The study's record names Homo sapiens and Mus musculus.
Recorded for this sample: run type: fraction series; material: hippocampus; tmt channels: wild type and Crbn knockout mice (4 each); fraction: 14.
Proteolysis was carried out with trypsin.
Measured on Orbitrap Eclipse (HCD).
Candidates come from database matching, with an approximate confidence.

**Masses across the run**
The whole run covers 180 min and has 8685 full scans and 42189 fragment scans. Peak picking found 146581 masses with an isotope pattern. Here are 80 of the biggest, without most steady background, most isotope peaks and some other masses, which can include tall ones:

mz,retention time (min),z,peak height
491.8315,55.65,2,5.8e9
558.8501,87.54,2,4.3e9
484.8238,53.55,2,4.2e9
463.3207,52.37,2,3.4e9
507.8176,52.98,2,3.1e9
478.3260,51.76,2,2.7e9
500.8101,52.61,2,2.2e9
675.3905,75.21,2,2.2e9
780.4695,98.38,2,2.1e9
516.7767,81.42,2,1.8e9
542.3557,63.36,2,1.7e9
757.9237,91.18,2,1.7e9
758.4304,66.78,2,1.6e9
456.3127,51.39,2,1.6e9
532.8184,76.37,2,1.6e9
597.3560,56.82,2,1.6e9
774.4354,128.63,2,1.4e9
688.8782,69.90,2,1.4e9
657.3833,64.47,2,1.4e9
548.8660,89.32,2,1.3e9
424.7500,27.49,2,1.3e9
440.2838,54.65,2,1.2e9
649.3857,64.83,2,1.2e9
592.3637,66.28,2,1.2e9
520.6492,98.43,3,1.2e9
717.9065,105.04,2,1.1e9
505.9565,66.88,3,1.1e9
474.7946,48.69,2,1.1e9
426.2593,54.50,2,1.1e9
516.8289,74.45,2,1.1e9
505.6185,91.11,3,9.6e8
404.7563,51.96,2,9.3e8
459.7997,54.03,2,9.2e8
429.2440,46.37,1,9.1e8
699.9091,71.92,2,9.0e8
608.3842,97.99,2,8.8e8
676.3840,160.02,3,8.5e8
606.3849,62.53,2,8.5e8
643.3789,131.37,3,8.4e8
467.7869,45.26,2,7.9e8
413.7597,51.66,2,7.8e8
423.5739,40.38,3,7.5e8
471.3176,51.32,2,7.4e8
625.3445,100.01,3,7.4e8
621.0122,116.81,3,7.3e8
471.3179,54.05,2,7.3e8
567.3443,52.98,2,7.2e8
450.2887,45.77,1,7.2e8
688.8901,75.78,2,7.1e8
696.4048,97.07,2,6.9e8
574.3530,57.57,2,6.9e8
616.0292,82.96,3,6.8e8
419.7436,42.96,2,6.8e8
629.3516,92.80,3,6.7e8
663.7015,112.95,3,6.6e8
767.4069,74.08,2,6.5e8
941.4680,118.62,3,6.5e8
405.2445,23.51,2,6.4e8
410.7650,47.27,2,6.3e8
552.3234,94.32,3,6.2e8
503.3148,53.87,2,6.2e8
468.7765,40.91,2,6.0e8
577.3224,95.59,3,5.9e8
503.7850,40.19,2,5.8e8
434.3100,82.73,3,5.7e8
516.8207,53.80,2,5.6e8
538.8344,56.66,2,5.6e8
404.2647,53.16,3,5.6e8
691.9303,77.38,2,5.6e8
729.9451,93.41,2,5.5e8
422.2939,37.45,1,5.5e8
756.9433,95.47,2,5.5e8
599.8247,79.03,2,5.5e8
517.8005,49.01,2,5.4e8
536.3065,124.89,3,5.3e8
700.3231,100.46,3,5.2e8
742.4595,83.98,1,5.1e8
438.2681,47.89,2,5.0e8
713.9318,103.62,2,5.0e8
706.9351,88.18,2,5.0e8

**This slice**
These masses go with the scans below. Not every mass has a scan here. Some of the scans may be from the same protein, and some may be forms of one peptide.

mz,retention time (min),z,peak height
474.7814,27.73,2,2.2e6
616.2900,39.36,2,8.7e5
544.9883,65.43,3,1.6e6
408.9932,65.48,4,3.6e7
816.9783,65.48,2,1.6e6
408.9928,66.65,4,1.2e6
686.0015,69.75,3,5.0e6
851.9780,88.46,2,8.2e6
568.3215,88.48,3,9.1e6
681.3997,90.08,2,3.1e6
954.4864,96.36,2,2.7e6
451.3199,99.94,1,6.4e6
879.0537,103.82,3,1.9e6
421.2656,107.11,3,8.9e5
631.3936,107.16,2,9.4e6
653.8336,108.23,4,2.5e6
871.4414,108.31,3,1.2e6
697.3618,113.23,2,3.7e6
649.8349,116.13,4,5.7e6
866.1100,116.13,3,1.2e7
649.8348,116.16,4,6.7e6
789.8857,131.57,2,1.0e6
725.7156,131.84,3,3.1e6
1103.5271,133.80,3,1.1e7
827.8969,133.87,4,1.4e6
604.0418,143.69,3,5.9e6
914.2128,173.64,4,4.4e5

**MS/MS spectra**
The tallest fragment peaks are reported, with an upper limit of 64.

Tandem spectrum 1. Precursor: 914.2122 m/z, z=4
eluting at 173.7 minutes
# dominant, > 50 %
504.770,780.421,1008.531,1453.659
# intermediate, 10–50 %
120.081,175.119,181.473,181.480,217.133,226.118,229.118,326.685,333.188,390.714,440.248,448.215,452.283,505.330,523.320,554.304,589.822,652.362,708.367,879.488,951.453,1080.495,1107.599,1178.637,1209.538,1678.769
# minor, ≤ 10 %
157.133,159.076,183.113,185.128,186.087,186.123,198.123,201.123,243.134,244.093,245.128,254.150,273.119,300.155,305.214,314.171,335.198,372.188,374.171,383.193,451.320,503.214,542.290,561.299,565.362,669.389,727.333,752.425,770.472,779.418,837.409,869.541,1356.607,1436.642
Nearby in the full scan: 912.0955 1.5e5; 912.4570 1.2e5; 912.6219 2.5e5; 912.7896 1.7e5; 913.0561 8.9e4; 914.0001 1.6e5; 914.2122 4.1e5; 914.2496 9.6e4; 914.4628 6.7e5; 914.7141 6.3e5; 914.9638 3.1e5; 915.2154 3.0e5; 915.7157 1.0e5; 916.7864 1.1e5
Putative peptide: [+304.2071]-FAEQVEVAIEALSANVPQPFEENEFIDASR - 0.99
Protein: Catenin alpha-2 (Ctnna2, Q61301)
Assignments:
mz,ion
120.081,immonium F
157.133,int AI-CO
159.076,int SA
175.119,y1
183.113,int LS-H2O
185.128,int AI
186.087,int AN
198.123,int PQ-CO
201.123,int LS
226.118,int PQ
229.118,int VE
243.134,int IE
244.093,int EN
245.128,y2-NH3
273.119,int SAN
300.155,int EVA
305.214,whole tag
314.171,int AIE
333.188,y3
372.188,int SANV
374.171,int PFE
448.215,y4
452.283,b1
503.214,int PFEE
523.320,b2
561.299,y5
652.362,b3
708.367,y6
727.333,y12++
752.425,a4
780.421,b4
837.409,y7
879.488,b5
951.453,y8
1008.531,b6
1080.495,y9
1107.599,b7
1178.637,b8
1209.538,y10
1356.607,y11
1436.642,y12-NH3
1453.659,y12
1678.769,y14

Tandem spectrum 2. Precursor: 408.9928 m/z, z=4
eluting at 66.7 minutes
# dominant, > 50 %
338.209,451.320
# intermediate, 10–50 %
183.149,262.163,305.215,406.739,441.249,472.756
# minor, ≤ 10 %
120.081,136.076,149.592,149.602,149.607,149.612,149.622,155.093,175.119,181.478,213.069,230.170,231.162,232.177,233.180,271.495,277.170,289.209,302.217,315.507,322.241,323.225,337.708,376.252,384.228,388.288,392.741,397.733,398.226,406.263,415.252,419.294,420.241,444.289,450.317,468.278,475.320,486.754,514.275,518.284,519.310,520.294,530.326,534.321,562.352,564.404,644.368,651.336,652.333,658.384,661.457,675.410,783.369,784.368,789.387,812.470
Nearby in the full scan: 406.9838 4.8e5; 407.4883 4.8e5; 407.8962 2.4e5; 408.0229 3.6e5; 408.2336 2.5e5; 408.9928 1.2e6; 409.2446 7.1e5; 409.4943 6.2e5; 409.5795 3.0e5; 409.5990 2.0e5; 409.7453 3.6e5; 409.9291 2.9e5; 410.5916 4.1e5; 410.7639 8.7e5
Putative peptide: [+304.2071]-RVDHC[+57.0215]PIK[+304.2071] - 0.98
Protein: Peptidyl-prolyl cis-trans isomerase FKBP2 (Fkbp2, P45878)
Assignments:
mz,ion
231.162,b1++
271.495,b4+++
305.215,whole tag
338.209,b3++
397.733,b4-H2O++
398.226,b4-NH3++
406.739,b4++
451.320,y1
486.754,b5++
564.404,y2
658.384,b3-NH3
661.457,y3
675.410,b3
812.470,b4

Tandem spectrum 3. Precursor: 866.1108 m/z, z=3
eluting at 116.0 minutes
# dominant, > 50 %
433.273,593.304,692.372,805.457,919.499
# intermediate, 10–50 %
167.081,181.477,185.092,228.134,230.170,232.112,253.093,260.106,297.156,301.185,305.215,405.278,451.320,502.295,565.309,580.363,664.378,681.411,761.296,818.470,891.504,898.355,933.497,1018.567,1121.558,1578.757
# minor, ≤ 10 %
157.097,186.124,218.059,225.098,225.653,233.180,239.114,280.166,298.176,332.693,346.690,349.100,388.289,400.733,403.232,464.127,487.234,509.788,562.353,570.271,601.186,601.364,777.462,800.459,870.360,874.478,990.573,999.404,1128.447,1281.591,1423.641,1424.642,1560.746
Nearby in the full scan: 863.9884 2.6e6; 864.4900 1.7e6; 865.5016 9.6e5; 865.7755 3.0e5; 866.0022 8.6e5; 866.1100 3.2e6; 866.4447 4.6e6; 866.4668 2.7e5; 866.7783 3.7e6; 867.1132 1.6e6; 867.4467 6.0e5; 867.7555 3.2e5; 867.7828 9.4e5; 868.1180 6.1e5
Putative peptide: [+304.2071]-QC[+57.0215]VINVPSLC[+57.0215]GMDHTEK[+304.2071] - 0.99
Protein: Protein kinase C alpha type (PRKCA, P17252, Homo sapiens)
Assignments:
mz,ion
157.097,int PS-CO
167.081,int PS-H2O
185.092,int PS
218.059,int C[+57.0215]G
225.098,int DH-CO
228.134,int IN
232.112,int C[+57.0215]V-CO
239.114,int HT
253.093,int DH
260.106,int C[+57.0215]V
280.166,int PSL-H2O
298.176,int PSL
305.215,whole tag
332.693,y3-NH3++
349.100,int C[+57.0215]GM
400.733,y4-H2O++
405.278,a1
433.273,b1
451.320,y1
464.127,int C[+57.0215]GMD
487.234,int C[+57.0215]VIN
562.353,y2-H2O
565.309,a2
580.363,y2
593.304,b2
664.378,a3
681.411,y3
692.372,b3
777.462,a4
800.459,y4-H2O
805.457,b4
818.470,y4
891.504,a5
919.499,b5
933.497,y5
990.573,a6
1018.567,b6
1121.558,y7
1281.591,y8
1560.746,y11-H2O
1578.757,y11

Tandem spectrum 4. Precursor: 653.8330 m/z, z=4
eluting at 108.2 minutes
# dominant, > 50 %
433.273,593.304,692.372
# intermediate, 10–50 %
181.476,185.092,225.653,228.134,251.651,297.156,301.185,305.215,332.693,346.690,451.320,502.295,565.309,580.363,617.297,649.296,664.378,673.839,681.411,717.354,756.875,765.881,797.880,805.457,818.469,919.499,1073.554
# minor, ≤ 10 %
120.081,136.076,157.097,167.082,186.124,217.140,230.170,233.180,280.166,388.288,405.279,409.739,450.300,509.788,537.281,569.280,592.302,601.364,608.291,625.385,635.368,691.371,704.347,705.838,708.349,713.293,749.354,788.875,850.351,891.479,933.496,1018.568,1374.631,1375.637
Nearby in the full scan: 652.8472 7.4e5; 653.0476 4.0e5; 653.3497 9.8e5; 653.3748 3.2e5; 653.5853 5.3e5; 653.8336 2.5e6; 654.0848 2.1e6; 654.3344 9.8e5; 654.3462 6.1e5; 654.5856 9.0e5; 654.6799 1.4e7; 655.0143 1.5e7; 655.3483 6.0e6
Compared with scan 3, this peptide measures about 15.99 Da heavier. Recurring here: scan 3's b4, b5, b6, y1, y2, y3, y4 and y5.
Putative peptide: [+304.2071]-QC[+57.0215]VINVPSLC[+57.0215]GM[+15.9949]DHTEK[+304.2071] - 0.99
Protein: Protein kinase C alpha type (PRKCA, P17252, Homo sapiens)
Assignments:
mz,ion
157.097,int PS-CO
167.082,int PS-H2O
185.092,int PS
228.134,int IN
305.215,whole tag
332.693,y3-NH3++
405.279,a1
409.739,y4++
433.273,b1
451.320,y1
537.281,y7-CH4SO++
565.309,a2
569.280,y7++
580.363,y2
593.304,b2
617.297,y8-CH4SO++
649.296,y8++
664.378,a3
673.839,y9-CH4SO++
681.411,y3
692.372,b3
705.838,y9++
717.354,y10-CH4SO++
749.354,y10++
765.881,y11-CH4SO++
788.875,y11-H2O++
797.880,y11++
805.457,b4
818.469,y4
919.499,b5
933.496,y5
1018.568,b6
1073.554,y7-CH4SO

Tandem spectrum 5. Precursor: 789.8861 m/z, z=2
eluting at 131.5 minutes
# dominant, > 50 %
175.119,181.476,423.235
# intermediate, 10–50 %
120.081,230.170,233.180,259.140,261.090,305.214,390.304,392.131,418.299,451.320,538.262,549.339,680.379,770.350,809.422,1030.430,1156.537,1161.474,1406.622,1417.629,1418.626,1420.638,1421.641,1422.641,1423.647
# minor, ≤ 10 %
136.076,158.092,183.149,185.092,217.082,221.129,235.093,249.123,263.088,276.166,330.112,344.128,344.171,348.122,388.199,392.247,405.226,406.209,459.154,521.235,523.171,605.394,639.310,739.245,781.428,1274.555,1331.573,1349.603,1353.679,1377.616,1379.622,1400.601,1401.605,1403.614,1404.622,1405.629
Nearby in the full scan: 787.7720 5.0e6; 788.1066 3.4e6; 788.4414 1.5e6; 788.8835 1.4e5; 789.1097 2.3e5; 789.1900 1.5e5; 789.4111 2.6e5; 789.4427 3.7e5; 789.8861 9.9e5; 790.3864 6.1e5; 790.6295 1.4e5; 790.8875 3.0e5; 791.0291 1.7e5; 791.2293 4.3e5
Putative peptide: [+304.2071]-IMMEMTDFTR - 0.99
Protein: Catenin alpha-2 (Ctnna2, Q61301) (or a close relative)
Assignments:
mz,ion
120.081,immonium F
158.092,y1-NH3
175.119,y1
217.082,int TD
221.129,int FT-CO
235.093,int MM-CO
249.123,int FT
259.140,y2-NH3
261.090,int ME
263.088,int MM
276.166,y2
305.214,whole tag
330.112,int MTD-H2O
348.122,int MTD
390.304,a1
392.131,int MME
405.226,y3-H2O
406.209,y3-NH3
418.299,b1
423.235,y3
521.235,y4-NH3
523.171,int MMEM
538.262,y4
549.339,b2
639.310,y5
680.379,b3
770.350,y6
781.428,a4
809.422,b4
1030.430,y8
1156.537,b7
1161.474,y9

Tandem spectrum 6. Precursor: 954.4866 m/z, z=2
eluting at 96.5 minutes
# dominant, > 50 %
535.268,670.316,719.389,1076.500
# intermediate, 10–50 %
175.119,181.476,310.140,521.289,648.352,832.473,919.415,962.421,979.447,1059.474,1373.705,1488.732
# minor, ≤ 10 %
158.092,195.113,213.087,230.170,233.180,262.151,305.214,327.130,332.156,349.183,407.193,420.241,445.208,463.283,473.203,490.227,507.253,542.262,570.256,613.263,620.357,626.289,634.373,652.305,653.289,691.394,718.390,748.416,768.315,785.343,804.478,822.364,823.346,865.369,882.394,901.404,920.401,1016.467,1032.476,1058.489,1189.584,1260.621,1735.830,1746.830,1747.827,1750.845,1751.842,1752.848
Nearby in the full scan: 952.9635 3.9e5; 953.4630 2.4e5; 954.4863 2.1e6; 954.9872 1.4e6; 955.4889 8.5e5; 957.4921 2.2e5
Putative peptide: [+304.2071]-DDLALPPPDYGTSSR - 0.99
Protein: BAR/IMD domain-containing adapter protein 2 (Baiap2, Q8BKX1)
Assignments:
mz,ion
158.092,y1-NH3
175.119,y1
195.113,int PP
213.087,int PD
262.151,y2
305.214,whole tag
310.140,int PPD
332.156,y3-NH3
349.183,y3
407.193,int PPPD
420.241,b1
473.203,int PPDY
490.227,y9++
507.253,y5
535.268,b2
570.256,int PPPDY
620.357,a3
648.352,b3
652.305,y6-H2O
653.289,y6-NH3
670.316,y6
691.394,a4
719.389,b4
768.315,y7-NH3
785.343,y7
804.478,a5
832.473,b5
865.369,y8-NH3
882.394,y8
962.421,y9-NH3
979.447,y9
1058.489,y10-H2O
1059.474,y10-NH3
1076.500,y10
1189.584,y11
1260.621,y12
1373.705,y13
1488.732,y14

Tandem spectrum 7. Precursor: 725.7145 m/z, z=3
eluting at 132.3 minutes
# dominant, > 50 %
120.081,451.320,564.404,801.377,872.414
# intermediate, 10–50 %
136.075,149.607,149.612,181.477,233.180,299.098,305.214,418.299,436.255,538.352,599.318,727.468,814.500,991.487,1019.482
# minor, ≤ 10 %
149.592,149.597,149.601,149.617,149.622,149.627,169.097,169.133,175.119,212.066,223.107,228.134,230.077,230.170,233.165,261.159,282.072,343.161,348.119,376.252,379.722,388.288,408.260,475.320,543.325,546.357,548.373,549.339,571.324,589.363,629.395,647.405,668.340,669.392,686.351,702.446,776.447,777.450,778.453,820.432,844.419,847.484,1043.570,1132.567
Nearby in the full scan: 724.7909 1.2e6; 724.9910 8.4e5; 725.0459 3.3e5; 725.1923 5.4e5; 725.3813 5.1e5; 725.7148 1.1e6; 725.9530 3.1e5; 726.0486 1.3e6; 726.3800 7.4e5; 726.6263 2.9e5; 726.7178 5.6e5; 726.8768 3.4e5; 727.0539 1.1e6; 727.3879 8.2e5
Putative peptide: [+304.2071]-MYSDAFLNDSYLK[+304.2071] - 0.99
Protein: Cohesin subunit SA-1 (Stag1, Q9D3E6) (or a close relative)
Assignments:
mz,ion
120.081,immonium F
136.075,immonium Y
228.134,int LN
230.077,int ND
233.165,int FL-CO
261.159,int FL
305.214,whole tag
343.161,int LND
408.260,a1
436.255,b1
451.320,y1
564.404,y2
571.324,a2
599.318,b2
668.340,b3-H2O
686.351,b3
727.468,y3
801.377,b4
814.500,y4
844.419,a5
872.414,b5
991.487,a6
1019.482,b6
1043.570,y6
1132.567,b7

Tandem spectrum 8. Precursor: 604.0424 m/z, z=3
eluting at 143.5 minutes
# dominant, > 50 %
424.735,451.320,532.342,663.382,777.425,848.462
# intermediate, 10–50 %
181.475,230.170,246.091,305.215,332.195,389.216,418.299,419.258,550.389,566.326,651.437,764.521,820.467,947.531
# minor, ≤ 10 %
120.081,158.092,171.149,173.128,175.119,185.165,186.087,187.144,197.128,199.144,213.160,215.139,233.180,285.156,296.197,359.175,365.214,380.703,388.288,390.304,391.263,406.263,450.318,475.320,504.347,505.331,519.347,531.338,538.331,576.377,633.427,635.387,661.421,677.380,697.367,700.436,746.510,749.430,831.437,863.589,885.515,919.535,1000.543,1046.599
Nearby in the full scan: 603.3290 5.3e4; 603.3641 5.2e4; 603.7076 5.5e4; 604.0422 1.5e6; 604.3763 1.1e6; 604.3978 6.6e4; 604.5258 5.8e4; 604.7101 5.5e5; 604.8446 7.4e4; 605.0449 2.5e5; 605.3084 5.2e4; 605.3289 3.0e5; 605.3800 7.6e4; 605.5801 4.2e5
Putative peptide: [+304.2071]-NLMNAVVLTVK[+304.2071] - 0.99
Protein: Catenin alpha-2 (Ctnna2, Q61301)
Assignments:
mz,ion
158.092,int NA-CO
171.149,int VV-CO
185.165,int VL-CO
186.087,int NA
187.144,int LT-CO
197.128,int LT-H2O
199.144,int VV
213.160,int VL
215.139,int LT
246.091,int MN
285.156,int NAV
305.215,whole tag
359.175,int LMN
391.263,a1
419.258,b1
451.320,y1
504.347,a2
532.342,b2
550.389,y2
633.427,y3-H2O
635.387,a3
651.437,y3
663.382,b3
746.510,y4-H2O
749.430,a4
764.521,y4
777.425,b4
820.467,a5
831.437,b5-NH3
848.462,b5
863.589,y5
919.535,a6
947.531,b6
1046.599,b7

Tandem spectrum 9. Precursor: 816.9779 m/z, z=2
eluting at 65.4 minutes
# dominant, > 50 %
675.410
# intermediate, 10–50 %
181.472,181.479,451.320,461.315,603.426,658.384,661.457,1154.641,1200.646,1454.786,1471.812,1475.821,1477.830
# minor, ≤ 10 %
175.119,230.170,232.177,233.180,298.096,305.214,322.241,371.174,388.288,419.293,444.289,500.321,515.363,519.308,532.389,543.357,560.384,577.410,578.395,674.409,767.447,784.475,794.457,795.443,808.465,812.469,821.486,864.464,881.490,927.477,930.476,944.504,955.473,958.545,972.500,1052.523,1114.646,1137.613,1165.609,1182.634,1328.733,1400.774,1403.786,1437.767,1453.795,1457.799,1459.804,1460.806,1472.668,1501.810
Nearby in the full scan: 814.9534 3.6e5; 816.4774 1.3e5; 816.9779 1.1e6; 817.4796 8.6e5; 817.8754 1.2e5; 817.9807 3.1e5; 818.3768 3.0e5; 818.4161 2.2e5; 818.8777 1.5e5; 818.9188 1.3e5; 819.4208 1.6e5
The same neutral mass as scan 2, in a different charge state. The peaks in common include that scan's b3, b4, y1 and y3.
Putative peptide: [+304.2071]-RVDHC[+57.0215]PIK[+304.2071] - 0.99
Protein: Peptidyl-prolyl cis-trans isomerase FKBP2 (Fkbp2, P45878)
Assignments:
mz,ion
298.096,int HC[+57.0215]
305.214,whole tag
371.174,int C[+57.0215]PI
451.320,y1
461.315,b1
532.389,a2
543.357,b2-NH3
560.384,b2
658.384,b3-NH3
661.457,y3
675.410,b3
784.475,a4
794.457,b4-H2O
795.443,b4-NH3
808.465,p-NH3++
812.469,b4
821.486,y4
944.504,a5
955.473,b5-NH3
958.545,y5
972.500,b5
1052.523,b6-NH3
1154.641,y7-H2O
1165.609,b7-NH3
1182.634,b7

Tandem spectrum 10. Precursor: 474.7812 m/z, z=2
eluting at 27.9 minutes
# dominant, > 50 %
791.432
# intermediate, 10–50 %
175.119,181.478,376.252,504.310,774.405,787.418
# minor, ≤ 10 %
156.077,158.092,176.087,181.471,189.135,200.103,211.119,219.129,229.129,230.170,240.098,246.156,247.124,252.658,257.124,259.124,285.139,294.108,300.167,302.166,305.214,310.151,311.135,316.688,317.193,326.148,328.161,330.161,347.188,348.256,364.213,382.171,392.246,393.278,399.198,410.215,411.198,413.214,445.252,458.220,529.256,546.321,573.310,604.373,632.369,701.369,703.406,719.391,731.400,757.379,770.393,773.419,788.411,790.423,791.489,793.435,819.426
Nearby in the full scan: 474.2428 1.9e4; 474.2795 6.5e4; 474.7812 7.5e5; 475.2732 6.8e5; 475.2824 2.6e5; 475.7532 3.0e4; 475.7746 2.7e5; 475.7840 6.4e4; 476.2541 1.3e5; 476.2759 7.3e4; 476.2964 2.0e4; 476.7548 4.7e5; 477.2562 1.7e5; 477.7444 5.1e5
Putative peptide: [+304.2071]-GAAGAAAR - 0.45; something else - 0.55
Protein: Short transient receptor potential channel 6 (TRPC6, Q9Y210, Homo sapiens), if the peptide is right
Assignments:
mz,ion
158.092,y1-NH3
175.119,y1
229.129,y2-NH3
246.156,y2
300.167,y3-NH3
305.214,whole tag
317.193,y3
445.252,y5
504.310,b3
604.373,a5
632.369,b5
703.406,b6

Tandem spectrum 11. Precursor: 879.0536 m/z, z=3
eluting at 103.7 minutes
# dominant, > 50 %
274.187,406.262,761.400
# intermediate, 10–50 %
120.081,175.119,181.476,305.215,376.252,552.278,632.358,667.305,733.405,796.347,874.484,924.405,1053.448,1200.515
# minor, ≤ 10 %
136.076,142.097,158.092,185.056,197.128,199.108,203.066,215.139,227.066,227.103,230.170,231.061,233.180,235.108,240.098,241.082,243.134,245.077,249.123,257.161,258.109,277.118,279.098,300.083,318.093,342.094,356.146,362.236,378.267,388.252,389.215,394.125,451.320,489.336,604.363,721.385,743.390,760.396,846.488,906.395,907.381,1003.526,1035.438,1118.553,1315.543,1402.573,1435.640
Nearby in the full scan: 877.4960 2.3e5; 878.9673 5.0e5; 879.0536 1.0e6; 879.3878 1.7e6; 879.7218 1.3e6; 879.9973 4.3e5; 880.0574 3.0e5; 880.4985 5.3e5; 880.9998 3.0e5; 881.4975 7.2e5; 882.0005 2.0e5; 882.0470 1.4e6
Putative peptide: [+304.2071]-TPEELEDDSDFEQEDYDVR - 0.99
Protein: Catenin alpha-2 (Ctnna2, Q61301)
Assignments:
mz,ion
120.081,immonium F
136.076,immonium Y
158.092,y1-NH3
175.119,y1
185.056,int DS-H2O
199.108,int PE-CO
203.066,int DS
215.139,int EL-CO
227.066,int ED-H2O
227.103,int PE
231.061,int DD
240.098,int EQ-H2O
243.134,int EL
245.077,int ED
249.123,int FE-CO
257.161,y2-NH3
258.109,int EQ
274.187,y2
277.118,int FE
279.098,int DY
300.083,int DDS-H2O
305.215,whole tag
318.093,int DDS
356.146,int PEE
378.267,a1
389.215,y3
394.125,int DYD
406.262,b1
552.278,y4
604.363,a3
632.358,b3
667.305,y5
733.405,a4
743.390,b4-H2O
761.400,b4
796.347,y6
846.488,a5
874.484,b5
906.395,y7-H2O
907.381,y7-NH3
924.405,y7
1003.526,b6
1035.438,y8-H2O
1053.448,y8
1118.553,b7
1200.515,y9
1315.543,y10
1402.573,y11
1435.640,b10

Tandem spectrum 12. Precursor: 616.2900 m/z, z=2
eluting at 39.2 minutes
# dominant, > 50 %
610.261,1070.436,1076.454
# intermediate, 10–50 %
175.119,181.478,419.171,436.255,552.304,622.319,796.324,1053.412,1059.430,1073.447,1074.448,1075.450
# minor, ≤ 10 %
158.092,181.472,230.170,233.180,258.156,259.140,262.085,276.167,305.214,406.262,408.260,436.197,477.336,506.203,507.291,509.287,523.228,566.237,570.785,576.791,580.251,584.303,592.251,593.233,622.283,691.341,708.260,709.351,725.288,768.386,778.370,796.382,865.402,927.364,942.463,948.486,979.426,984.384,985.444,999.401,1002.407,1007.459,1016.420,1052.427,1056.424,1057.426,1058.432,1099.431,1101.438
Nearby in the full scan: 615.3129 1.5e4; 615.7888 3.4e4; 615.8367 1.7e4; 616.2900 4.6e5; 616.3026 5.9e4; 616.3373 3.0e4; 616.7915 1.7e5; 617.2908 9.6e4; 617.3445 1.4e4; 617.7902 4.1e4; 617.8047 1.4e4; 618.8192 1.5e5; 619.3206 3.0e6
Putative peptide: [+304.2071]-MADSSC[+57.0215]TR - 0.99
Protein: Catenin alpha-2 (Ctnna2, Q61301) (or a close relative)
Assignments:
mz,ion
158.092,y1-NH3
175.119,y1
258.156,y2-H2O
259.140,y2-NH3
262.085,int C[+57.0215]T
276.167,y2
305.214,whole tag
408.260,a1
419.171,y3-NH3
436.197,y3
436.255,b1
506.203,y4-NH3
507.291,b2
523.228,y4
592.251,y5-H2O
593.233,y5-NH3
610.261,y5
622.319,b3
691.341,b4-H2O
708.260,y6-NH3
709.351,b4
725.288,y6
768.386,a5
778.370,b5-H2O
796.324,y7
796.382,b5

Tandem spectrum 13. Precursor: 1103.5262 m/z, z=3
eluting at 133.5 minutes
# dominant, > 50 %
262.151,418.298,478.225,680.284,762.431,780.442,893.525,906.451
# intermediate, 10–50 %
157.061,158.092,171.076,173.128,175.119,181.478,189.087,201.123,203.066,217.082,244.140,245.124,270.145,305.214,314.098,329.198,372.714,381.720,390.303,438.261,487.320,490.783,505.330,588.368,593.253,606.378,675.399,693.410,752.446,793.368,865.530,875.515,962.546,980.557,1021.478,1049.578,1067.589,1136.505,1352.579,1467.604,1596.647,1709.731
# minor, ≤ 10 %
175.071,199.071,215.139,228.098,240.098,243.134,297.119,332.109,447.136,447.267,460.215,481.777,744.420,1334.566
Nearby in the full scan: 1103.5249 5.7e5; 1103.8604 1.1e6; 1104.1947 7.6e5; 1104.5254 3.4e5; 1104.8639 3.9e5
Putative peptide: [+304.2071]-LSTSSLSSTGSSSLLEDSEDDLLSDSESR - 0.99
Protein: Inositol-trisphosphate 3-kinase A (Itpka, Q8R071)
Assignments:
mz,ion
157.061,int SS-H2O
158.092,y1-NH3
171.076,int ST-H2O
173.128,int SL-CO
175.071,int SS
175.119,y1
189.087,int ST
199.071,int SE-H2O
201.123,int SL
203.066,int DS
215.139,int LE-CO
217.082,int SE
243.134,int LE
244.140,y2-H2O
245.124,y2-NH3
262.151,y2
305.214,whole tag
314.098,int EDS-H2O
332.109,int EDS
390.303,a1
418.298,b1
447.136,int DSED
460.215,y4-H2O
478.225,y4
487.320,b2-H2O
505.330,b2
588.368,b3-H2O
593.253,y5
606.378,b3
675.399,b4-H2O
680.284,y6
693.410,b4
752.446,a5
762.431,b5-H2O
780.442,b5
793.368,y7
865.530,a6
875.515,b6-H2O
893.525,b6
906.451,y8
962.546,b7-H2O
980.557,b7
1021.478,y9
1049.578,b8-H2O
1067.589,b8
1136.505,y10
1334.566,y12-H2O
1352.579,y12
1467.604,y13
1596.647,y14
1709.731,y15

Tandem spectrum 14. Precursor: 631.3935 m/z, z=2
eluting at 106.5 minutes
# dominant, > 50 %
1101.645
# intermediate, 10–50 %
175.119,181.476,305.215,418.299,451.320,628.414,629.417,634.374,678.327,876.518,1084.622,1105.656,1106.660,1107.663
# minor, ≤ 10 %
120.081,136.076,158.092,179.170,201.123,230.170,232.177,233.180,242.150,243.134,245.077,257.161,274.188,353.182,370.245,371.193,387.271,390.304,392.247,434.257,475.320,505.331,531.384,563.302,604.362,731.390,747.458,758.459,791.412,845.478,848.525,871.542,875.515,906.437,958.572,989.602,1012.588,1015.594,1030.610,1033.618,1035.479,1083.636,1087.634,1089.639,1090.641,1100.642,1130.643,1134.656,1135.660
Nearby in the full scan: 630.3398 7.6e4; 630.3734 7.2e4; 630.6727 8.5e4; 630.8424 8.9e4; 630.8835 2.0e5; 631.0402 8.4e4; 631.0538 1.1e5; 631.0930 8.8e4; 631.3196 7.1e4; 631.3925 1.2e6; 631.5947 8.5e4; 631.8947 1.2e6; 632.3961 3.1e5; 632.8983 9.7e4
Putative peptide: [+304.2071]-SIELQLVR - 0.99
Protein: Vacuolar protein sorting-associated protein 26C (Vps26c, O35075)
Assignments:
mz,ion
158.092,y1-NH3
175.119,y1
257.161,y2-NH3
274.188,y2
305.215,whole tag
370.245,y3-NH3
387.271,y3
392.247,b1
505.331,b2
628.414,y5
634.374,b3
747.458,b4
875.515,b5

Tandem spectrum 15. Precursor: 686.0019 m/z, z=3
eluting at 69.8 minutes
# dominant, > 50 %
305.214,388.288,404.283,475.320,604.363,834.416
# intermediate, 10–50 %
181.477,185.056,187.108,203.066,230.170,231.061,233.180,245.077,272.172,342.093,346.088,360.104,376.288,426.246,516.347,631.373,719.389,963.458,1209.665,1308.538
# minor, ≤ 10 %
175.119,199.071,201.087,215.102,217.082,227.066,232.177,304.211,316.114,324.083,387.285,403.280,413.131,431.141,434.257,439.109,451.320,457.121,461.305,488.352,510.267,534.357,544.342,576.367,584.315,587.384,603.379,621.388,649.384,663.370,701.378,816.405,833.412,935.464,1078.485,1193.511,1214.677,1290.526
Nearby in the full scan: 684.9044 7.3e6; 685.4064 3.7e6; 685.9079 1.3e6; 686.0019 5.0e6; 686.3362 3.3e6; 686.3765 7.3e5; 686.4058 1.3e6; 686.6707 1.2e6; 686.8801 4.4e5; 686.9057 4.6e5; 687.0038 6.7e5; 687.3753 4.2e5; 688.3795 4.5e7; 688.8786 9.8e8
Putative peptide: no reliable match

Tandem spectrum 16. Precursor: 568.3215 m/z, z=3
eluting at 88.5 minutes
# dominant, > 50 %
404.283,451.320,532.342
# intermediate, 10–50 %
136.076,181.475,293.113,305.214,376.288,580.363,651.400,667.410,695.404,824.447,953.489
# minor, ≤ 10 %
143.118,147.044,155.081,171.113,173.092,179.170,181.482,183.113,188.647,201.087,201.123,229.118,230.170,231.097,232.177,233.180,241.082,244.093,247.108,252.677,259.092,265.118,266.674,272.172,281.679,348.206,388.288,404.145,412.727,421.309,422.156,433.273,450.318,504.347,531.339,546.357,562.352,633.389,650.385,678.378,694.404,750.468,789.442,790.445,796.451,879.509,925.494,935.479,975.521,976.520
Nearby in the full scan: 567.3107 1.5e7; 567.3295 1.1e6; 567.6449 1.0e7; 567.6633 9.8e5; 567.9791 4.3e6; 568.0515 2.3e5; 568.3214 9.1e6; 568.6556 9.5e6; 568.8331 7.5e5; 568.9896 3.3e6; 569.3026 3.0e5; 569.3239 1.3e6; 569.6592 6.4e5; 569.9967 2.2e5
Putative peptide: [+304.2071]-VQYEEVAEK[+304.2071] - 0.99
Protein: Vacuolar protein sorting-associated protein 52 homolog (Vps52, Q8C754)
Assignments:
mz,ion
136.076,immonium Y
143.118,int VA-CO
171.113,int VA
173.092,int AE-CO
201.087,int AE
201.123,int EV-CO
229.118,int EV
231.097,int EE-CO
241.082,int EE-H2O
259.092,int EE
265.118,int YE-CO
281.679,y2-H2O++
293.113,int YE
305.214,whole tag
376.288,a1
404.145,int YEE-H2O
404.283,b1
422.156,int YEE
451.320,y1
504.347,a2
532.342,b2
562.352,y2-H2O
580.363,y2
633.389,y3-H2O
651.400,y3
667.410,a3
678.378,b3-NH3
695.404,b3
750.468,y4
796.451,a4
824.447,b4
879.509,y5
925.494,a5
935.479,b5-H2O
953.489,b5

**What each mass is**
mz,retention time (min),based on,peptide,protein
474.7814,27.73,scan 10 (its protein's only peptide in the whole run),[+304.2071]-GAAGAAAR (only a guess),"TRPC6, if the peptide is right (rests on one peptide)"
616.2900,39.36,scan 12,[+304.2071]-MADSSC[+57.0215]TR,Ctnna2 (or a close relative)
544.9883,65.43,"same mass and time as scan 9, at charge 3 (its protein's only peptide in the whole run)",[+304.2071]-RVDHC[+57.0215]PIK[+304.2071],Fkbp2 (rests on one peptide)
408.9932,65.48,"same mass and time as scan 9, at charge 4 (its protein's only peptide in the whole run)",[+304.2071]-RVDHC[+57.0215]PIK[+304.2071],Fkbp2 (rests on one peptide)
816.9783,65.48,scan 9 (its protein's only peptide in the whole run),[+304.2071]-RVDHC[+57.0215]PIK[+304.2071],Fkbp2 (rests on one peptide)
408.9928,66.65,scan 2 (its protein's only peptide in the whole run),[+304.2071]-RVDHC[+57.0215]PIK[+304.2071],Fkbp2 (rests on one peptide)
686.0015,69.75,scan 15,unlabelled,-
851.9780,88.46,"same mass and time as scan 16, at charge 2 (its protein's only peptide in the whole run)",[+304.2071]-VQYEEVAEK[+304.2071],Vps52 (rests on one peptide)
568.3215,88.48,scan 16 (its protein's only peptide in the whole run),[+304.2071]-VQYEEVAEK[+304.2071],Vps52 (rests on one peptide)
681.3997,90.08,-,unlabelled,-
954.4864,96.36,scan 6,[+304.2071]-DDLALPPPDYGTSSR,Baiap2
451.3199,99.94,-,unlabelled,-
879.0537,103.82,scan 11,[+304.2071]-TPEELEDDSDFEQEDYDVR,Ctnna2
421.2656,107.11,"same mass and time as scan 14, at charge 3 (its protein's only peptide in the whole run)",[+304.2071]-SIELQLVR,Vps26c (rests on one peptide)
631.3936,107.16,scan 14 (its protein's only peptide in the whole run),[+304.2071]-SIELQLVR,Vps26c (rests on one peptide)
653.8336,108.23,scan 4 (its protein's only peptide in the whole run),[+304.2071]-QC[+57.0215]VINVPSLC[+57.0215]GM[+15.9949]DHTEK[+304.2071],PRKCA (rests on one peptide)
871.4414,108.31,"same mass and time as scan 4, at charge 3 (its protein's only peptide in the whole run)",[+304.2071]-QC[+57.0215]VINVPSLC[+57.0215]GM[+15.9949]DHTEK[+304.2071],PRKCA (rests on one peptide)
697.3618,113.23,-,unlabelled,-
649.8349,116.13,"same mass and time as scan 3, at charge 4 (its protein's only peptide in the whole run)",[+304.2071]-QC[+57.0215]VINVPSLC[+57.0215]GMDHTEK[+304.2071],PRKCA (rests on one peptide)
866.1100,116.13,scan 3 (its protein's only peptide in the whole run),[+304.2071]-QC[+57.0215]VINVPSLC[+57.0215]GMDHTEK[+304.2071],PRKCA (rests on one peptide)
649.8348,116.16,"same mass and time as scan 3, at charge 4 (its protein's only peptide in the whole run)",[+304.2071]-QC[+57.0215]VINVPSLC[+57.0215]GMDHTEK[+304.2071],PRKCA (rests on one peptide)
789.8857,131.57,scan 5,[+304.2071]-IMMEMTDFTR,Ctnna2 (or a close relative)
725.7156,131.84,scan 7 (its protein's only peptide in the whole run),[+304.2071]-MYSDAFLNDSYLK[+304.2071],Stag1 (or a close relative) (rests on one peptide)
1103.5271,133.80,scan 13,[+304.2071]-LSTSSLSSTGSSSLLEDSEDDLLSDSESR,Itpka
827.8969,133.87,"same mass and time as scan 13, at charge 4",[+304.2071]-LSTSSLSSTGSSSLLEDSEDDLLSDSESR,Itpka
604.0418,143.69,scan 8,[+304.2071]-NLMNAVVLTVK[+304.2071],Ctnna2
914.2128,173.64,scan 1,[+304.2071]-FAEQVEVAIEALSANVPQPFEENEFIDASR,Ctnna2

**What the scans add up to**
- Scans 1, 5, 8, 11 and 12: 5 peptides of Catenin alpha-2 (Ctnna2, Q61301). These scans cover residues 317-324, 585-614, 632-650, 721-730 and 871-881 of its 953 residues. 2 of the peptides could also come from a close relative.